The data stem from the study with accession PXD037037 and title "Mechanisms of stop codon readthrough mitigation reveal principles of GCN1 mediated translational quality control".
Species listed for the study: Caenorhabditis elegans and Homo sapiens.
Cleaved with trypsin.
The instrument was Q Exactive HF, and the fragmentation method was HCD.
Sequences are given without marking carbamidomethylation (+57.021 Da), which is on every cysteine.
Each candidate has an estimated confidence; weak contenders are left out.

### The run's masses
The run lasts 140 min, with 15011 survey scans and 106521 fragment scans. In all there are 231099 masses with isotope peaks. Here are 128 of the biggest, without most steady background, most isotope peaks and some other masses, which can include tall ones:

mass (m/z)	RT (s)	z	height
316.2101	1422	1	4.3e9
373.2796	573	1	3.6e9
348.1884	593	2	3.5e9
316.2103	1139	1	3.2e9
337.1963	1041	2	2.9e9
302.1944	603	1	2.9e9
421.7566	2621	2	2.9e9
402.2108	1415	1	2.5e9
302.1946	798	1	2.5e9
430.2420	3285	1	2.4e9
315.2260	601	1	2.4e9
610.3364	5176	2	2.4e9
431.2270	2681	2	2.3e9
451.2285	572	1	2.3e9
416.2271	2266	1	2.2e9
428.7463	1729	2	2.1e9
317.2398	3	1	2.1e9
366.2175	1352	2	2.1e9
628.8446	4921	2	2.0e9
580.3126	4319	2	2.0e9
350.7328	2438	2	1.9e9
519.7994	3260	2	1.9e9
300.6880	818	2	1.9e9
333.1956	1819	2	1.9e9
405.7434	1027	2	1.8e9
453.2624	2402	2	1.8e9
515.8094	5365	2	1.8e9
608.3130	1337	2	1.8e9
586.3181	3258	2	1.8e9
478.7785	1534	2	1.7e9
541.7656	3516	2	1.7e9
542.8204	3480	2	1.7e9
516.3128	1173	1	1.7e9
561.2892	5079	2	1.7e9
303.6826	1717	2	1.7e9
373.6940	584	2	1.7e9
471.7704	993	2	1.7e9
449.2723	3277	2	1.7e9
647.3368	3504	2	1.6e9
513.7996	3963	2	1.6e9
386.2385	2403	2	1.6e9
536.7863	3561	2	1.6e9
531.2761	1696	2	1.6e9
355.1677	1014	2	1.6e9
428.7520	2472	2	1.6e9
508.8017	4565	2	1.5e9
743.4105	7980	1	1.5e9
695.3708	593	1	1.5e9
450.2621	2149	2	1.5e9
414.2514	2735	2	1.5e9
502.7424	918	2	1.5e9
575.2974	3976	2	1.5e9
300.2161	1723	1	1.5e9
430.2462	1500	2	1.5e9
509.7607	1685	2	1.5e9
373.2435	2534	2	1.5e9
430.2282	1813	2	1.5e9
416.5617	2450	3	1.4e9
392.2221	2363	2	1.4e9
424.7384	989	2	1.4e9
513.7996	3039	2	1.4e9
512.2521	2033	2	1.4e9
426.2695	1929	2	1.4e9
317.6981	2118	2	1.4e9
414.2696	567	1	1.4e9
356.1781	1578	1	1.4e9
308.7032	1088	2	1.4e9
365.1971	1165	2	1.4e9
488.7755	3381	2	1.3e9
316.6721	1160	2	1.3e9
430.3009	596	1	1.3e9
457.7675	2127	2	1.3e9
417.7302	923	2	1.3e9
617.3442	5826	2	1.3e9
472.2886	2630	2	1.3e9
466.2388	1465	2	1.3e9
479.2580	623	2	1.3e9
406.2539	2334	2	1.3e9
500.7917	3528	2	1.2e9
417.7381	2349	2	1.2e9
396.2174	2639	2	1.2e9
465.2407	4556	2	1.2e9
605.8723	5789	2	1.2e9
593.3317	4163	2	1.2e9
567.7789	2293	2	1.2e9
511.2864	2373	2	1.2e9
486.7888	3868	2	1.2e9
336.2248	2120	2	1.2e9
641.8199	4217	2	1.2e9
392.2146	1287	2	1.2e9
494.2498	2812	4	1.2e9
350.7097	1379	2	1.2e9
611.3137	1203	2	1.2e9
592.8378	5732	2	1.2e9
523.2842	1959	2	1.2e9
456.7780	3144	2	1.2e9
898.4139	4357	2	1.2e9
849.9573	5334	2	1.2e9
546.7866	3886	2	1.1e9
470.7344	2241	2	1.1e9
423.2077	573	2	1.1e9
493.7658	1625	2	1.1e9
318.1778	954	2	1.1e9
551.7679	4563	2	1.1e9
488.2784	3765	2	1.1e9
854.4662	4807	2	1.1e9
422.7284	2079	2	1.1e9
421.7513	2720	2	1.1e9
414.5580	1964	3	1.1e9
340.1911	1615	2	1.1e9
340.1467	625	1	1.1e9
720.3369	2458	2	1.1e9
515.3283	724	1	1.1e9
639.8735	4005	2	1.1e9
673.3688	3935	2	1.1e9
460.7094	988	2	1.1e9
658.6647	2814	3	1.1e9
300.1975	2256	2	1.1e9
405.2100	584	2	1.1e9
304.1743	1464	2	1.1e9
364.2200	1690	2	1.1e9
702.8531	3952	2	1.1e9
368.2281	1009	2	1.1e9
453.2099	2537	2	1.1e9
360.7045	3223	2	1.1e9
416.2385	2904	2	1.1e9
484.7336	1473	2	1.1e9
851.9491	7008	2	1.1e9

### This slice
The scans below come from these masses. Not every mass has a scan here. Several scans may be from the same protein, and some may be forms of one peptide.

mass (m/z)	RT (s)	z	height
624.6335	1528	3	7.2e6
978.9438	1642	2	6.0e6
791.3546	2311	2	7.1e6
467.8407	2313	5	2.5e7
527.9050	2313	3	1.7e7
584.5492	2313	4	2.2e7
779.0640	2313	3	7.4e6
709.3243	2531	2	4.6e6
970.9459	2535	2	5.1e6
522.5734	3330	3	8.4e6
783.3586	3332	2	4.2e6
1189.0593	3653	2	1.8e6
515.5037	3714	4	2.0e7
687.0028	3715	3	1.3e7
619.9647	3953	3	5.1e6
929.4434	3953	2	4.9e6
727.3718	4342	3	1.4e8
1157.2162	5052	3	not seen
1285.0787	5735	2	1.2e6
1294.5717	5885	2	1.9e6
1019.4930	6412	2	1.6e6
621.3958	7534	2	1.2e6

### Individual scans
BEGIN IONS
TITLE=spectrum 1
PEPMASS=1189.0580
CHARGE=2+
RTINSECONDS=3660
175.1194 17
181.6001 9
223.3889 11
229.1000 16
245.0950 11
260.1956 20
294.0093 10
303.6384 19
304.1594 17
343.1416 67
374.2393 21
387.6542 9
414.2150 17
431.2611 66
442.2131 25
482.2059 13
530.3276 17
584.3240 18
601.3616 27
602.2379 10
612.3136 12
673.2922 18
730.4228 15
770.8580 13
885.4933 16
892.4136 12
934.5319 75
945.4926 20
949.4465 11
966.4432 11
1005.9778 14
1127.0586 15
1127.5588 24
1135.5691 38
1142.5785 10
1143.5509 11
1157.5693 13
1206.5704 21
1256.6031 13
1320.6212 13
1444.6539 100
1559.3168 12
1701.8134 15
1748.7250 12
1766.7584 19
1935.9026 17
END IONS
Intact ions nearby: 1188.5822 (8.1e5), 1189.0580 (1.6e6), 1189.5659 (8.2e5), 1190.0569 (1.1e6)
Putative IDs:
#1 PMNVGLSETQNGGM[+15.9949]SQEAVGNIK (secure, 99%)
Assigned peaks: y_2 +IK = 260.20; y_3 +N = 374.24; y_4 +G = 431.26; y_5 +V = 530.33; y_6 +A = 601.36; y_9 +SQE = 945.49; y_12 +GGM[+15.9949] = 1206.57; y_13 +N = 1320.62; y_19 = 1935.90; b_2 +PM = 229.10; b_3 +N = 343.14; b_4 +V = 442.21; b_6 +GL = 612.31; y_12-CH4SO = 1142.58; b_5-NH3 = 482.21; a_4 = 414.22; a_6 = 584.32

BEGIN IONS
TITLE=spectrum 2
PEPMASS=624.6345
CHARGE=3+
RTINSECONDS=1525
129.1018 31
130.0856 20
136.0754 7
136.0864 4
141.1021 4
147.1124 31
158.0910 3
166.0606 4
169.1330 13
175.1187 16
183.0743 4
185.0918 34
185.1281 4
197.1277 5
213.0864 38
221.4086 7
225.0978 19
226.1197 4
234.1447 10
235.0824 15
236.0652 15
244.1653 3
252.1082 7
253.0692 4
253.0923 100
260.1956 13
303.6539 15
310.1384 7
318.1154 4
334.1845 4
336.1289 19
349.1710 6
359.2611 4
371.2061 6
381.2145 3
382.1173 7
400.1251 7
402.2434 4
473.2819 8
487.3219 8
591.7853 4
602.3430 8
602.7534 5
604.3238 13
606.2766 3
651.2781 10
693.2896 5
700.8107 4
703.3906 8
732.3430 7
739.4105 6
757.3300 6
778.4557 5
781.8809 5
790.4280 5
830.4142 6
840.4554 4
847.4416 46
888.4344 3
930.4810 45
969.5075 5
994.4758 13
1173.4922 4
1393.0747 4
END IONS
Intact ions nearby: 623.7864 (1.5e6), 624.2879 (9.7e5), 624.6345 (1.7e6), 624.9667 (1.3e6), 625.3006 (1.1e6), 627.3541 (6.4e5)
Putative IDs:
#1 PDPVHNNEETHDQVLK (secure, 99%)
Assigned peaks: y_1 +K = 147.11; y_2 +L = 260.20; y_3 +V = 359.26; y_4 +Q = 487.32; y_4++ = 244.17; y_5 +D = 602.34; y_6 +H = 739.41; y_7 +T = 840.46; y_8 +E = 969.51; y_12++ = 732.34; y_13++ +V = 781.88; y_14++ +P = 830.41; b_2 +PD = 213.09; b_3 +P = 310.14; b_12++ = 693.29; y_1-H2O = 129.10; y_1-NH3 = 130.09; a_2 = 185.09; int PVH = 334.18

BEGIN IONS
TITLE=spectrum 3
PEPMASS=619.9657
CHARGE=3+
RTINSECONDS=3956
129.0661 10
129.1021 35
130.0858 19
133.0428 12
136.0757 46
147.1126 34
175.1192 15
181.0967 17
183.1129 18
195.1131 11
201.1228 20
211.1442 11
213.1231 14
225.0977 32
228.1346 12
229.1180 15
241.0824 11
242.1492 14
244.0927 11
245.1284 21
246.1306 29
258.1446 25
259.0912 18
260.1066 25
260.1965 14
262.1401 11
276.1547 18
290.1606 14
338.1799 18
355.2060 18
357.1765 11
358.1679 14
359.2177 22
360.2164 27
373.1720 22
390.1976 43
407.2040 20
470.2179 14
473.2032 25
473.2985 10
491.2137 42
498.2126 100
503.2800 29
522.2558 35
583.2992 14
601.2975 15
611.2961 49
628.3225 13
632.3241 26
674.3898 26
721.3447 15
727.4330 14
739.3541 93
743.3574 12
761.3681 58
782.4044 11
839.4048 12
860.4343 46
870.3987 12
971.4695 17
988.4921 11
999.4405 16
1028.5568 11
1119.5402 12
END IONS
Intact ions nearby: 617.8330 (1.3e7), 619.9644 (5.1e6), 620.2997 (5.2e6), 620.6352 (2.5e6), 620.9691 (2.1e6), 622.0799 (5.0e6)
Putative IDs:
#1 HSLCLQMQVEELNEK (secure, 99%)
Assigned peaks: y_1 +K = 147.11; y_2 +E = 276.15; y_3 +N = 390.20; y_4 +L = 503.28; y_5 +E = 632.32; y_6 +E = 761.37; y_7 +V = 860.43; y_8 +Q = 988.49; y_9 +M = 1119.54; b_2 +HS = 225.10; b_3 +L = 338.18; b_4 +C = 498.21; b_5 +L = 611.30; b_6 +Q = 739.35; b_7 +M = 870.40; y_1-H2O = 129.10; y_1-NH3 = 130.09; y_2-H2O = 258.14; y_3-NH3 = 373.17; y_6-H2O = 743.36; y_8-NH3 = 971.47; b_6-H2O = 721.34; b_8-NH3++ = 491.21; a_4 = 470.22; a_5 = 583.30; int SL-H2O = 183.11; int SL = 201.12; int QV = 228.13; int VE = 229.12; int EE-H2O = 241.08; int LQ = 242.15; int NE = 244.09; int EE = 259.09; int QM = 260.11; int QVE = 357.18; imm C(cam) = 133.04

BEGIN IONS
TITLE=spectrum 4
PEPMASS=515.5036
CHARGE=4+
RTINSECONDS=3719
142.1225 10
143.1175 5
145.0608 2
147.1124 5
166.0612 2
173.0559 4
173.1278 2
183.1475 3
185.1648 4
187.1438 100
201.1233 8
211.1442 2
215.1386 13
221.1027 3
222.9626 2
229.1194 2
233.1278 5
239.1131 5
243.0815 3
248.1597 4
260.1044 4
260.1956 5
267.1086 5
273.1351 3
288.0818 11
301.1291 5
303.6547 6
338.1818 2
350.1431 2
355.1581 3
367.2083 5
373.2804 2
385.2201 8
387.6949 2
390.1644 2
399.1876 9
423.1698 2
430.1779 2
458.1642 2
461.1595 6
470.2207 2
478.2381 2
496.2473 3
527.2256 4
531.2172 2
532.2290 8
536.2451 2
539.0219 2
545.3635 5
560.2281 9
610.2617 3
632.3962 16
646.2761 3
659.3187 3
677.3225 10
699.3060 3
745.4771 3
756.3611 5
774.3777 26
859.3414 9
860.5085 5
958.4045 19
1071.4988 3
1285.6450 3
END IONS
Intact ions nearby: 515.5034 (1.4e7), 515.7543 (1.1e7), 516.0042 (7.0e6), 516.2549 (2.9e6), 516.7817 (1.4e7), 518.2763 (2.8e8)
Putative IDs:
#1 TIVCYHPSVDIPYEHTK (probable, 90%)
Assigned peaks: y_1 +K = 147.11; y_2 +T = 248.16; y_3 +H = 385.22; y_5 +YE = 677.32; y_6 +P = 774.38; y_6++ = 387.69; b_2 +TI = 215.14; y_3-H2O = 367.21; y_4-H2O = 496.25; y_5-H2O = 659.32; a_2 = 187.14; int IP-CO = 183.15; int DI-CO = 201.12; int IP = 211.14; int HT-H2O = 221.10; int DI = 229.12; int HT = 239.11; int VC = 260.10; int EH = 267.11; int YH-CO = 273.14; int YH = 301.13; int PYE = 390.16; int PSVD = 399.19; int VCY = 423.17; int CYH = 461.16; int PYEH = 527.23; int YEHT = 531.22; int VCYH = 560.23

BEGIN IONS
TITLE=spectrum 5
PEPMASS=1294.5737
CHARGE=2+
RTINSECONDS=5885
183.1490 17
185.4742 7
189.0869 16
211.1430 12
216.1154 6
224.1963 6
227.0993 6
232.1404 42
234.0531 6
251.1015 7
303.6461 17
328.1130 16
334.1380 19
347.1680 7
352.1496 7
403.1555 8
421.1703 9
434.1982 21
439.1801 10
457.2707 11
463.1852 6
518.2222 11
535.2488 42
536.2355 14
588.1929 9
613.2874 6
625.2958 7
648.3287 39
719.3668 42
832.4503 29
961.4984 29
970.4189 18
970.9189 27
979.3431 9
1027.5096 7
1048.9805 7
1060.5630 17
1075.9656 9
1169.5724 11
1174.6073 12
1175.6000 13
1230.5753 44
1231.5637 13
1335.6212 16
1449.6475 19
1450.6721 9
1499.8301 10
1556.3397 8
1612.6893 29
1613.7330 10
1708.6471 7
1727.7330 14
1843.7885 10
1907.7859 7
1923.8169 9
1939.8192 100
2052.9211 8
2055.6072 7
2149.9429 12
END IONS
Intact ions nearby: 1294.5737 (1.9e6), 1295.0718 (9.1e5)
Putative IDs:
#1 STYSPLPDDYNCN[+0.9840]VELALTSDGR (probable, 95%)
Assigned peaks: y_2 +GR = 232.14; y_3 +D = 347.17; y_4 +S = 434.20; y_5 +T = 535.25; y_6 +L = 648.33; y_7 +A = 719.37; y_8 +L = 832.45; y_9 +E = 961.50; y_10 +V = 1060.56; y_11 +N[+0.9840] = 1175.60; y_12 +C = 1335.62; y_13 +N = 1449.65; y_15 +DY = 1727.73; y_17 +PD = 1939.82; y_17++ = 970.42; y_18 +L = 2052.92; y_19 +P = 2149.94; b_2 +ST = 189.09; b_3 +Y = 352.15; b_4 +S = 439.18; b_5 +P = 536.24; b_3-H2O = 334.14; b_4-H2O = 421.17; b_5-H2O = 518.22; b_17-NH3 = 1923.82; int PL-CO = 183.15; int PL = 211.14; int YS = 251.10; int PDD = 328.11; y_17++ M+1 = 970.92

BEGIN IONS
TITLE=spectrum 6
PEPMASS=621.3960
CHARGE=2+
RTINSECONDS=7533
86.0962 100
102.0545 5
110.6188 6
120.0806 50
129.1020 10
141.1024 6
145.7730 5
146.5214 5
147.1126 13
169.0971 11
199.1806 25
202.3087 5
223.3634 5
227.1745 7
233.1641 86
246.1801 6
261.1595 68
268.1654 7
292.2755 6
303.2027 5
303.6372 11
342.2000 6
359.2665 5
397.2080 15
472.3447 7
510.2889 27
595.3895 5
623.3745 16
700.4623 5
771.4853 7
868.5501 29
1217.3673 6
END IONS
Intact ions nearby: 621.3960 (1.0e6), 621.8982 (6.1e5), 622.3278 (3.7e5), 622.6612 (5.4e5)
Putative IDs:
#1 FLIPAVELIVK (secure, 99%)
Assigned peaks: y_1 +K = 147.11; y_2 +V = 246.18; y_3 +I = 359.27; y_4 +L = 472.34; y_6 +VE = 700.46; y_7 +A = 771.49; y_8 +P = 868.55; b_2 +FL = 261.16; y_1-H2O = 129.10; a_2 = 233.16; int PA-CO = 141.10; int PA = 169.10; int LI-CO = 199.18; int LI = 227.17; int PAV = 268.17; int VEL = 342.20; int PAVE = 397.21; int PAVEL = 510.29; int PAVELI = 623.37; imm L/I = 86.10; imm E = 102.05; imm F = 120.08

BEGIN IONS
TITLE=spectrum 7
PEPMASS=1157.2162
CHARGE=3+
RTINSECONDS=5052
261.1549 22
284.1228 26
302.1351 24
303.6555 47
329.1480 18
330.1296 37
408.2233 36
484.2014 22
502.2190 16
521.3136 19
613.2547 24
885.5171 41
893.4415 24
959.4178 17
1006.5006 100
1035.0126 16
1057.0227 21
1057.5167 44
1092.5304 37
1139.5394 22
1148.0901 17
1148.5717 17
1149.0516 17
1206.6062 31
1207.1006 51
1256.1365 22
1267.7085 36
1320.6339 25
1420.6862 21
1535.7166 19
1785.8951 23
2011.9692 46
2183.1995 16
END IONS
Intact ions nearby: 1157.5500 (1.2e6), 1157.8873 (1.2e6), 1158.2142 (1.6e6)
Putative IDs:
#1 AEEATEAQEVVEATPEGACTEPREPPGLIFNK (probable, 90%)
Assigned peaks: y_2 +NK = 261.15; y_3 +F = 408.22; y_4 +I = 521.31; y_8 = 885.52; y_11 +PRE = 1267.71; y_16 = 1785.90; y_16++ = 893.44; y_18 +PE = 2011.97; y_18++ = 1006.50; y_19++ +T = 1057.02; y_20++ +A = 1092.53; y_22++ +VE = 1206.61; y_23++ +V = 1256.14; y_24++ +E = 1320.63; b_3 +AEE = 330.13; b_5 +AT = 502.22; y_21-NH3++ = 1148.57; b_5-H2O = 484.20; b_6-H2O = 613.25; b_11-H2O = 1139.54; a_3 = 302.14; int PEG = 284.12; int EAQ = 329.15; y_19++ M+1 = 1057.52; y_22++ M+1 = 1207.10

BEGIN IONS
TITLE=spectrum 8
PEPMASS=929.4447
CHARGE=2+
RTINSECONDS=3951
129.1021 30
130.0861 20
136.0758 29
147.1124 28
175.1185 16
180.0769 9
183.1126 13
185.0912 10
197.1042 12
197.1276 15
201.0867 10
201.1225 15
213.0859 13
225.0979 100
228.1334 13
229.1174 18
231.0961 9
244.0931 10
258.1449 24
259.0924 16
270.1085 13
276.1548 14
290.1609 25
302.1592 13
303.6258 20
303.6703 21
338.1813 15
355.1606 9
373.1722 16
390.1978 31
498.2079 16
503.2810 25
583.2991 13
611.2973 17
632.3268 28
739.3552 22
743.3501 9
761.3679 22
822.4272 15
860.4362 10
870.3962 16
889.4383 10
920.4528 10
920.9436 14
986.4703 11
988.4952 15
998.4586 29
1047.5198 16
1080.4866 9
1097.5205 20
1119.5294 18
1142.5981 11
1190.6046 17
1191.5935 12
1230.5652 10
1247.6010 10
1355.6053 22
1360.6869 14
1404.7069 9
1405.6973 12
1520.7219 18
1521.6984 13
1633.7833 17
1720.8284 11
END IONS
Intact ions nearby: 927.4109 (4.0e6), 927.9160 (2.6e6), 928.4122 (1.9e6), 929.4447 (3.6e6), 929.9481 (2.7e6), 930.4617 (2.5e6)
Same neutral mass as scan 3, at another charge and at about the same time. Shared peaks include scan 3's y_2, y_3, y_4, y_5, y_6, y_7, y_8 and y_9.
Putative IDs:
#1 HSLCLQMQVEELNEK (secure, 99%)
Assigned peaks: y_1 +K = 147.11; y_2 +E = 276.15; y_3 +N = 390.20; y_4 +L = 503.28; y_5 +E = 632.33; y_6 +E = 761.37; y_7 +V = 860.44; y_8 +Q = 988.50; y_9 +M = 1119.53; y_10 +Q = 1247.60; y_11 +L = 1360.69; y_12 +C = 1520.72; y_13 +L = 1633.78; y_14 +S = 1720.83; b_2 +HS = 225.10; b_3 +L = 338.18; b_4 +C = 498.21; b_5 +L = 611.30; b_6 +Q = 739.36; b_7 +M = 870.40; b_8 +Q = 998.46; b_9 +V = 1097.52; b_11 +EE = 1355.61; y_1-H2O = 129.10; y_1-NH3 = 130.09; y_2-H2O = 258.14; y_3-NH3 = 373.17; y_6-H2O = 743.35; y_10-NH3 = 1230.57; b_9-NH3 = 1080.49; a_2 = 197.10; a_5 = 583.30; precursor-H2O++ = 920.45; precursor-NH3++ = 920.94; int SL-H2O = 183.11; int SL = 201.12; int QV = 228.13; int VE = 229.12; int EE-CO = 231.10; int NE = 244.09; int EE = 259.09

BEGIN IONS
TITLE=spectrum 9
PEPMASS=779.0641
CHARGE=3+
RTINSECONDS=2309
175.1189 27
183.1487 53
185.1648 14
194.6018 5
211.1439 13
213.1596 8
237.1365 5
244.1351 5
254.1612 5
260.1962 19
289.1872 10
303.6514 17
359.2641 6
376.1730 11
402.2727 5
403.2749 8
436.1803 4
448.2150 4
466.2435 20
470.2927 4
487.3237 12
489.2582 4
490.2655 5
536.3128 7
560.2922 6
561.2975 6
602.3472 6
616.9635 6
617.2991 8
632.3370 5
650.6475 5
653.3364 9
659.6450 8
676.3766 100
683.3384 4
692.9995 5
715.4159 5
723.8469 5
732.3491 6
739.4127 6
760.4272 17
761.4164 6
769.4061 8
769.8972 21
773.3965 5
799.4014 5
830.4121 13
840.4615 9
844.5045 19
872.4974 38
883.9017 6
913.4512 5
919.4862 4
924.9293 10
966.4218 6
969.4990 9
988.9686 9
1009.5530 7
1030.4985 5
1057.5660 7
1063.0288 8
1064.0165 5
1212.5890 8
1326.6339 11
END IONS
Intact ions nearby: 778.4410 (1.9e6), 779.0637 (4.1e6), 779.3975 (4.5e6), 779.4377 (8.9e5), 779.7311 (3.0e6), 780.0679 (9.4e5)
Relative to scan 2, this peptide measures about 463.29 Da heavier. The peaks in common include scan 2's y_3, y_4, y_5, y_6, y_7, y_8, y_12++ and y_14++. Moved by the same mass, divided by the ion's charge: that scan's b_2 to 676.38 (b_6 here), b_12++ to 924.93 (b_16++ here).
Putative IDs:
#1 PIPRPDPVHNNEETHDQVLK (secure, 99%)
Assigned peaks: y_2 +LK = 260.20; y_3 +V = 359.26; y_4 +Q = 487.32; y_5 +D = 602.35; y_6 +H = 739.41; y_7 +T = 840.46; y_8 +E = 969.50; y_10 +NE = 1212.59; y_11 +N = 1326.63; y_12++ +H = 732.35; y_14++ +PV = 830.41; y_18++ = 1063.03; b_2 +PI = 211.14; b_6 = 676.38; b_8 +PV = 872.50; b_9 +H = 1009.55; b_16++ = 924.93; b_17++ +Q = 988.97; y_4-NH3 = 470.29; y_12-NH3++ = 723.85; a_2 = 183.15; a_8 = 844.50; precursor-NH3+++ = 773.40; int VL-CO = 185.16; int VL = 213.16; int VH = 237.14; int PR = 254.16; int PRPD = 466.24

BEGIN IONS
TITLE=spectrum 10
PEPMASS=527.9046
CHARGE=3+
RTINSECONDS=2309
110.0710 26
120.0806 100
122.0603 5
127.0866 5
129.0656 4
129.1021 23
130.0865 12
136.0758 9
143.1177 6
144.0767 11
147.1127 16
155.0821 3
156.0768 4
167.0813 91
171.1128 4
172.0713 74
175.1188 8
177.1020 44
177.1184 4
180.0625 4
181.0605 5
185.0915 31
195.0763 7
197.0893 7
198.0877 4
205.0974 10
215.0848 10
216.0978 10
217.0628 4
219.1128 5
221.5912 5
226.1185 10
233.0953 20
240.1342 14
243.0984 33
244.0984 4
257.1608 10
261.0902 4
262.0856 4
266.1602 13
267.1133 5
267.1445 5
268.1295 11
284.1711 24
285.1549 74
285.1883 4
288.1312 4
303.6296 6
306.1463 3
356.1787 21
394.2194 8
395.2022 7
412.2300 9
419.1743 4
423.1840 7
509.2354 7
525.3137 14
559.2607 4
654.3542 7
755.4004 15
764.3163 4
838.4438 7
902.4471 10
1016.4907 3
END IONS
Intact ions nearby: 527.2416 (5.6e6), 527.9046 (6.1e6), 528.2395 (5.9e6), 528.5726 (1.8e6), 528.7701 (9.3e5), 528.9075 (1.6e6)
Putative IDs:
#1 EMGFTNM[+15.9949]TEIQHK (secure, 99%)
Assigned peaks: y_1 +K = 147.11; y_2 +H = 284.17; y_3 +Q = 412.23; y_4 +I = 525.31; y_5 +E = 654.35; y_6 +T = 755.40; y_7 +M[+15.9949] = 902.45; y_8 +N = 1016.49; y_9++ +T = 559.26; b_2 +EM = 261.09; y_1-H2O = 129.10; y_1-NH3 = 130.09; y_2-H2O = 266.16; y_2-NH3 = 267.14; y_3-H2O = 394.22; y_3-NH3 = 395.20; y_7-CH4SO = 838.44; a_2 = 233.10; int GFT = 306.15; imm H = 110.07; imm F = 120.08

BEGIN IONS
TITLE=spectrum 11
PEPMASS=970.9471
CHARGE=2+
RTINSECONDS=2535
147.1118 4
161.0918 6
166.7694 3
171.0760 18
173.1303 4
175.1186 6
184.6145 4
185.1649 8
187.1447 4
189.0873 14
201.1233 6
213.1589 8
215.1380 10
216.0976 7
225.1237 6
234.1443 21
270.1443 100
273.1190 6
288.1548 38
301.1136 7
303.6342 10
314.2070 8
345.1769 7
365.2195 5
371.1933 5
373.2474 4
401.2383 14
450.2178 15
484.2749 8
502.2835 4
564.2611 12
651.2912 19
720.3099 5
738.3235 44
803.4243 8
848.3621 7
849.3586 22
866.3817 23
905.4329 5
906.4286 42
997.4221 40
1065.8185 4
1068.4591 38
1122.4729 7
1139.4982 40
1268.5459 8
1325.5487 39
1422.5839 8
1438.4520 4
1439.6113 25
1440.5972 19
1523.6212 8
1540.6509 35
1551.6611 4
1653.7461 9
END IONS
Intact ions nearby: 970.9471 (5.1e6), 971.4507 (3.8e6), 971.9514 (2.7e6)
Putative IDs:
#1 STVLTNGEAAMQSSNSESK (secure, 99%)
Assigned peaks: y_1 +K = 147.11; y_2 +S = 234.14; y_4 +SE = 450.22; y_5 +N = 564.26; y_6 +S = 651.29; y_7 +S = 738.32; y_8 +Q = 866.38; y_9 +M = 997.42; y_10 +A = 1068.46; y_11 +A = 1139.50; y_12 +E = 1268.55; y_13 +G = 1325.55; y_14 +N = 1439.61; y_14++ = 720.31; y_15 +T = 1540.65; y_16 +L = 1653.75; b_2 +ST = 189.09; b_3 +V = 288.15; b_4 +L = 401.24; b_5 +T = 502.28; y_3-H2O = 345.18; y_8-NH3 = 849.36; y_11-NH3 = 1122.47; y_14-NH3 = 1422.58; y_15-NH3 = 1523.62; b_2-H2O = 171.08; b_3-H2O = 270.14; b_5-H2O = 484.27; a_2 = 161.09; int VL-CO = 185.16; int LT-CO = 187.14; int TV = 201.12; int VL = 213.16; int LT = 215.14; int TN = 216.10; int TNG = 273.12; int NGE = 301.11; int TVL = 314.21

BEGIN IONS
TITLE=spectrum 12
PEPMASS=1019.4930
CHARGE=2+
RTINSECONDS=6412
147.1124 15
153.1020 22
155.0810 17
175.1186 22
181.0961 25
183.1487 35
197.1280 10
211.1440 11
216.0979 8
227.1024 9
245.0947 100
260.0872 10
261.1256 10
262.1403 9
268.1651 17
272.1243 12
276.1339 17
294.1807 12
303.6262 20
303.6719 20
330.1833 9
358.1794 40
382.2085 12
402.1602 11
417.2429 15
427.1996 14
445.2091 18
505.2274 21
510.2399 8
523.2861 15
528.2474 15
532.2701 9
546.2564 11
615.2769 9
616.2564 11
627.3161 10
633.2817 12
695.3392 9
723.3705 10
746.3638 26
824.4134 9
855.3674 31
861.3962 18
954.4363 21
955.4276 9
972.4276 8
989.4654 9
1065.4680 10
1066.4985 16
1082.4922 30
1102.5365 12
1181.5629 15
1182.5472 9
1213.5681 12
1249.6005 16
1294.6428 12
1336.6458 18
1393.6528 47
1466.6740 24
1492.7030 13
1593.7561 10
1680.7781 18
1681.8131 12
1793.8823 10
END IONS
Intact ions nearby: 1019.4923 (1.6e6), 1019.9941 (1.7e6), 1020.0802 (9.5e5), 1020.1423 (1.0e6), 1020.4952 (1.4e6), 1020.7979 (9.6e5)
Putative IDs:
#1 PM[+15.9949]LSTVGSFLQDLQNEDK (secure, 99%)
Assigned peaks: y_1 +K = 147.11; y_2 +D = 262.14; y_4 +NE = 505.23; y_5 +Q = 633.28; y_6 +L = 746.36; y_7 +D = 861.40; y_8 +Q = 989.47; y_9 +L = 1102.54; y_10 +F = 1249.60; y_11 +S = 1336.65; y_12 +G = 1393.65; y_13 +V = 1492.70; y_14 +T = 1593.76; y_15 +S = 1680.78; y_16 +L = 1793.88; b_2 +PM[+15.9949] = 245.09; b_3 +L = 358.18; b_4 +S = 445.21; b_5 +T = 546.26; y_5-H2O = 615.28; y_5-NH3 = 616.26; y_8-NH3 = 972.43; b_2-CH4SO = 181.10; b_3-CH4SO = 294.18; b_4-H2O = 427.20; b_5-H2O = 528.25; b_6-H2O = 627.32; a_3 = 330.18; int M[+15.9949]L = 261.13

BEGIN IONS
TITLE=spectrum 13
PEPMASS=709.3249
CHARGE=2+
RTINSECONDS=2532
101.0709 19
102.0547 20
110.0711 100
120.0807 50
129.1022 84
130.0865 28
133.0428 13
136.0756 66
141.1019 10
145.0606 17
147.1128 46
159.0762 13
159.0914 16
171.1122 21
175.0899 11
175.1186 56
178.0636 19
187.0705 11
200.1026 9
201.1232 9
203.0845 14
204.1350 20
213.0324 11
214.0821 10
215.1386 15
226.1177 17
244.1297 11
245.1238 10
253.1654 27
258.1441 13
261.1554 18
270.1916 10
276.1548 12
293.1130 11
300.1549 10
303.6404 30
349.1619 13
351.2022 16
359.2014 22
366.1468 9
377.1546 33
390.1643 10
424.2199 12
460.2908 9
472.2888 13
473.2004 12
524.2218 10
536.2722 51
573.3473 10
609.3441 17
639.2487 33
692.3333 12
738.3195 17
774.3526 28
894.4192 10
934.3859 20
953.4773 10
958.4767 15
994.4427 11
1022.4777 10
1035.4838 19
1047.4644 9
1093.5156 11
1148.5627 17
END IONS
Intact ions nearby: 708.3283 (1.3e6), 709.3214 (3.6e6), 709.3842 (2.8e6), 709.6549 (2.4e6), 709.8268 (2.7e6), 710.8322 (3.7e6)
Putative IDs:
#1 [-17.0265]-QQHFDVQQYNK (secure, 99%)
Assigned peaks: y_1 +K = 147.11; y_2 +N = 261.16; y_3 +Y = 424.22; y_7 = 894.42; b_3 +[-17.0265]-QQH = 377.15; b_4 +F = 524.22; b_5 +D = 639.25; b_6 +V = 738.32; b_8 +QQ = 994.44; y_1-H2O = 129.10; y_1-NH3 = 130.09; y_2-NH3 = 244.13; a_3 = 349.16; imm Q = 101.07; imm H = 110.07; imm F = 120.08; imm Y = 136.08

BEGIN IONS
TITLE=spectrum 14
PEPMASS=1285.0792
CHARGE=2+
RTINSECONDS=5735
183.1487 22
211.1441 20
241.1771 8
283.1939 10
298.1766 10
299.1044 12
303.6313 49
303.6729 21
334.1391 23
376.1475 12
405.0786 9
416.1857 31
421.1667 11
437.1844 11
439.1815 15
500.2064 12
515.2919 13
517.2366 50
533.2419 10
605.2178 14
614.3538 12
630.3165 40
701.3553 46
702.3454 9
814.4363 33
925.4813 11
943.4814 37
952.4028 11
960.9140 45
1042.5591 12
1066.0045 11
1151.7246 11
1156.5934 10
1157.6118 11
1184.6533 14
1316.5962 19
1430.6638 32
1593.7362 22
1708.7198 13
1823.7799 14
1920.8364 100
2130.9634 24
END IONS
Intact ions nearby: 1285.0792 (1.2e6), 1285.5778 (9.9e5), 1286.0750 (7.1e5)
Compared with scan 5, this peptide measures about 18.99 Da lighter. The peaks in common include scan 5's b_4. Shifted by that mass, divided by the ion's charge: scan 5's y_11 to 1156.59, y_13 to 1430.66, y_17 to 1920.84, y_17++ to 960.91, y_19 to 2130.96.
Putative IDs:
#1 STYSPLPDDYNCNVELALTSD[-18.0106]GR (favoured, 75%)
#2 STYSPLPDDYNCNVELALTS[-18.0106]DGR (outside chance, 15%)
Assigned peaks (first sequence): y_4 = 416.19; y_5 +T = 517.24; y_6 +L = 630.32; y_7 +A = 701.36; y_8 +L = 814.44; y_9 +E = 943.48; y_10 +V = 1042.56; y_11 +N = 1156.59; y_13 +NC = 1430.66; y_14 +Y = 1593.74; y_16 +DD = 1823.78; y_17 +P = 1920.84; y_17++ = 960.91; y_19 +PL = 2130.96; y_19++ = 1066.00; b_4 = 439.18; y_5-NH3 = 500.21; y_9-H2O = 925.48; y_17-NH3++ = 952.40; b_3-H2O = 334.14; b_4-H2O = 421.17; int PL-CO = 183.15; int PL = 211.14; int SPL = 298.18; int PDDYN = 605.22

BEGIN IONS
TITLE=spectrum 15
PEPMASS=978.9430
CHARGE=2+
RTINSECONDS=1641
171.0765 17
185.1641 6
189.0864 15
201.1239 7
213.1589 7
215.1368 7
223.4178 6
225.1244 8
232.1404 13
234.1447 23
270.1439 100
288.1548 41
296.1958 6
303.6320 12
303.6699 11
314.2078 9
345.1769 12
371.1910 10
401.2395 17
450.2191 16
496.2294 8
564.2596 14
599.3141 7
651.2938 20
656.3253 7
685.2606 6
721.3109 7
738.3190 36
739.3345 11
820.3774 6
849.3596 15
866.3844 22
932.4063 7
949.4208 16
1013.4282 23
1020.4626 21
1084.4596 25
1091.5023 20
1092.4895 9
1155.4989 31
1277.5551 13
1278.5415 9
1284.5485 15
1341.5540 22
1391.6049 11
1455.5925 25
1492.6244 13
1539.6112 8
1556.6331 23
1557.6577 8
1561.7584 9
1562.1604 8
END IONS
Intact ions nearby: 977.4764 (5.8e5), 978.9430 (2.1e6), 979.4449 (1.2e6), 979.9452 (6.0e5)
Compared with scan 11, this peptide measures about 15.99 Da heavier. Recurring here: that scan's b_3, b_4, y_2, y_4, y_5, y_6, y_7 and y_8. Shifted by that mass: scan 11's y_9 to 1013.43, y_10 to 1084.46, y_11 to 1155.50, y_12 to 1284.55, y_13 to 1341.55.
Putative IDs:
#1 STVLTNGEAAM[+15.9949]QSSNSESK (secure, 99%)
Assigned peaks: y_2 +SK = 234.14; y_4 +SE = 450.22; y_5 +N = 564.26; y_6 +S = 651.29; y_7 +S = 738.32; y_8 +Q = 866.38; y_9 +M[+15.9949] = 1013.43; y_10 +A = 1084.46; y_11 +A = 1155.50; y_12 +E = 1284.55; y_13 +G = 1341.55; y_14 +N = 1455.59; y_15 +T = 1556.63; b_2 +ST = 189.09; b_3 +V = 288.15; b_4 +L = 401.24; b_11 = 1091.50; y_3-H2O = 345.18; y_7-NH3 = 721.31; y_8-NH3 = 849.36; y_9-CH4SO = 949.42; y_10-CH4SO = 1020.46; y_13-CH4SO = 1277.56; y_14-CH4SO = 1391.60; y_15-NH3 = 1539.61; b_2-H2O = 171.08; b_3-H2O = 270.14; b_7-NH3 = 656.33; int VL-CO = 185.16; int TV = 201.12; int VL = 213.16; int LT = 215.14; int TVL-H2O = 296.20; int TVL = 314.21

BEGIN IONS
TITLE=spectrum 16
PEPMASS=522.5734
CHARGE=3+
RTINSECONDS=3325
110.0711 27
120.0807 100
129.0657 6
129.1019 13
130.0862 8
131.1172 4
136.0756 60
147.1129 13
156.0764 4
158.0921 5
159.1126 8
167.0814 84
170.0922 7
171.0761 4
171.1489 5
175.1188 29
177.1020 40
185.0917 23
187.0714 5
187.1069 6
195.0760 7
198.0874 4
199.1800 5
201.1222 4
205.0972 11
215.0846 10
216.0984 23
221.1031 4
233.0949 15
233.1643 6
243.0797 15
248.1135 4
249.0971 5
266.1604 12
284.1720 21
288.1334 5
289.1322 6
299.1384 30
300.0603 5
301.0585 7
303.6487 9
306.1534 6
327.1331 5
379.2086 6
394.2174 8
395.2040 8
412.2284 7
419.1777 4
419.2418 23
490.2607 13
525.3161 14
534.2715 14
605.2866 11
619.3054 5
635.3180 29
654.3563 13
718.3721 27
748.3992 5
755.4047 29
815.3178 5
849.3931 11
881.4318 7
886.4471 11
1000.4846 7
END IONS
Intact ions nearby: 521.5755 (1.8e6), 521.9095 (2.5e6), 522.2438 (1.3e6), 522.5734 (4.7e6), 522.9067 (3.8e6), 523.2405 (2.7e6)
Against scan 10, this peptide measures about 15.99 Da lighter. The peaks in common include that scan's y_1, y_2, y_3, y_4, y_5 and y_6. Moved by the same mass: scan 10's y_7 to 886.45, y_8 to 1000.48.
Putative IDs:
#1 EMGFTNMTEIQHK (secure, 99%)
Assigned peaks: y_1 +K = 147.11; y_2 +H = 284.17; y_3 +Q = 412.23; y_4 +I = 525.32; y_5 +E = 654.36; y_6 +T = 755.40; y_7 +M = 886.45; y_8 +N = 1000.48; y_1-H2O = 129.10; y_1-NH3 = 130.09; y_2-H2O = 266.16; y_3-H2O = 394.22; y_3-NH3 = 395.20; b_2-H2O = 243.08; a_2 = 233.09; imm H = 110.07; imm F = 120.08
Further peaks fit a co-eluting peptide: LQHCM[+15.9949]ELTDLMR (3+, m/z 521.57): y_1 = 175.12; b_3 = 379.21; y_3 = 419.24; y_4 = 534.27; y_5 = 635.32; y_6 = 748.40; b_6 = 815.32

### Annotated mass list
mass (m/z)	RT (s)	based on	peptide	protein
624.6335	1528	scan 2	PDPVHNNEETHDQVLK	MRPL42
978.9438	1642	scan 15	STVLTNGEAAM[+15.9949]QSSNSESK	DDX18
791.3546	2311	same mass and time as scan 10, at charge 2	EMGFTNM[+15.9949]TEIQHK	DDX18
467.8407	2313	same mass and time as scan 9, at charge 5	PIPRPDPVHNNEETHDQVLK	MRPL42
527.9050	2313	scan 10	EMGFTNM[+15.9949]TEIQHK	DDX18
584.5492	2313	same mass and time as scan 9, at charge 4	PIPRPDPVHNNEETHDQVLK	MRPL42
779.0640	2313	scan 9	PIPRPDPVHNNEETHDQVLK	MRPL42
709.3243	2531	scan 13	[-17.0265]-QQHFDVQQYNK	MCUB
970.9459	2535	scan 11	STVLTNGEAAMQSSNSESK	DDX18
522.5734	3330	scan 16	EMGFTNMTEIQHK	DDX18
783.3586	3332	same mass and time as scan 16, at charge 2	EMGFTNMTEIQHK	DDX18
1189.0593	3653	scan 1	PMNVGLSETQNGGM[+15.9949]SQEAVGNIK	DDX18
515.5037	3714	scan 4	TIVCYHPSVDIPYEHTK	MRPL42
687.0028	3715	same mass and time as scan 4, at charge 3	TIVCYHPSVDIPYEHTK	MRPL42
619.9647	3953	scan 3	HSLCLQMQVEELNEK	MCUB
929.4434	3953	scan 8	HSLCLQMQVEELNEK	MCUB
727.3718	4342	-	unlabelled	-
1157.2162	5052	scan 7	AEEATEAQEVVEATPEGACTEPREPPGLIFNK	SURF6
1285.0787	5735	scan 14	STYSPLPDDYNCNVELALTSD[-18.0106]GR (site uncertain)	MRPL42
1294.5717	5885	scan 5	STYSPLPDDYNCN[+0.9840]VELALTSDGR	MRPL42
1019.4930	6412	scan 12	PM[+15.9949]LSTVGSFLQDLQNEDK	MCUB
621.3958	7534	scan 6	FLIPAVELIVK	DDX18

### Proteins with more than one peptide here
- Scans 1, 6, 10, 11, 15 and 16: 4 peptides of ATP-dependent RNA helicase DDX18 (DDX18, Q9NVP1, Homo sapiens). These scans cover residues 60-82, 90-108, 196-208 and 233-243 of its 670 residues.
- Scans 2, 4, 5, 9 and 14: 4 peptides of Large ribosomal subunit protein mL42 (MRPL42, Q9Y6G3, Homo sapiens). These scans cover residues 34-93 of its 142 residues.
- Scans 3, 8, 12 and 13: 3 peptides of Calcium uniporter regulatory subunit MCUb, mitochondrial (MCUB, Q9NWR8, Homo sapiens). These scans cover residues 88-105, 294-304 and 321-335 of its 336 residues.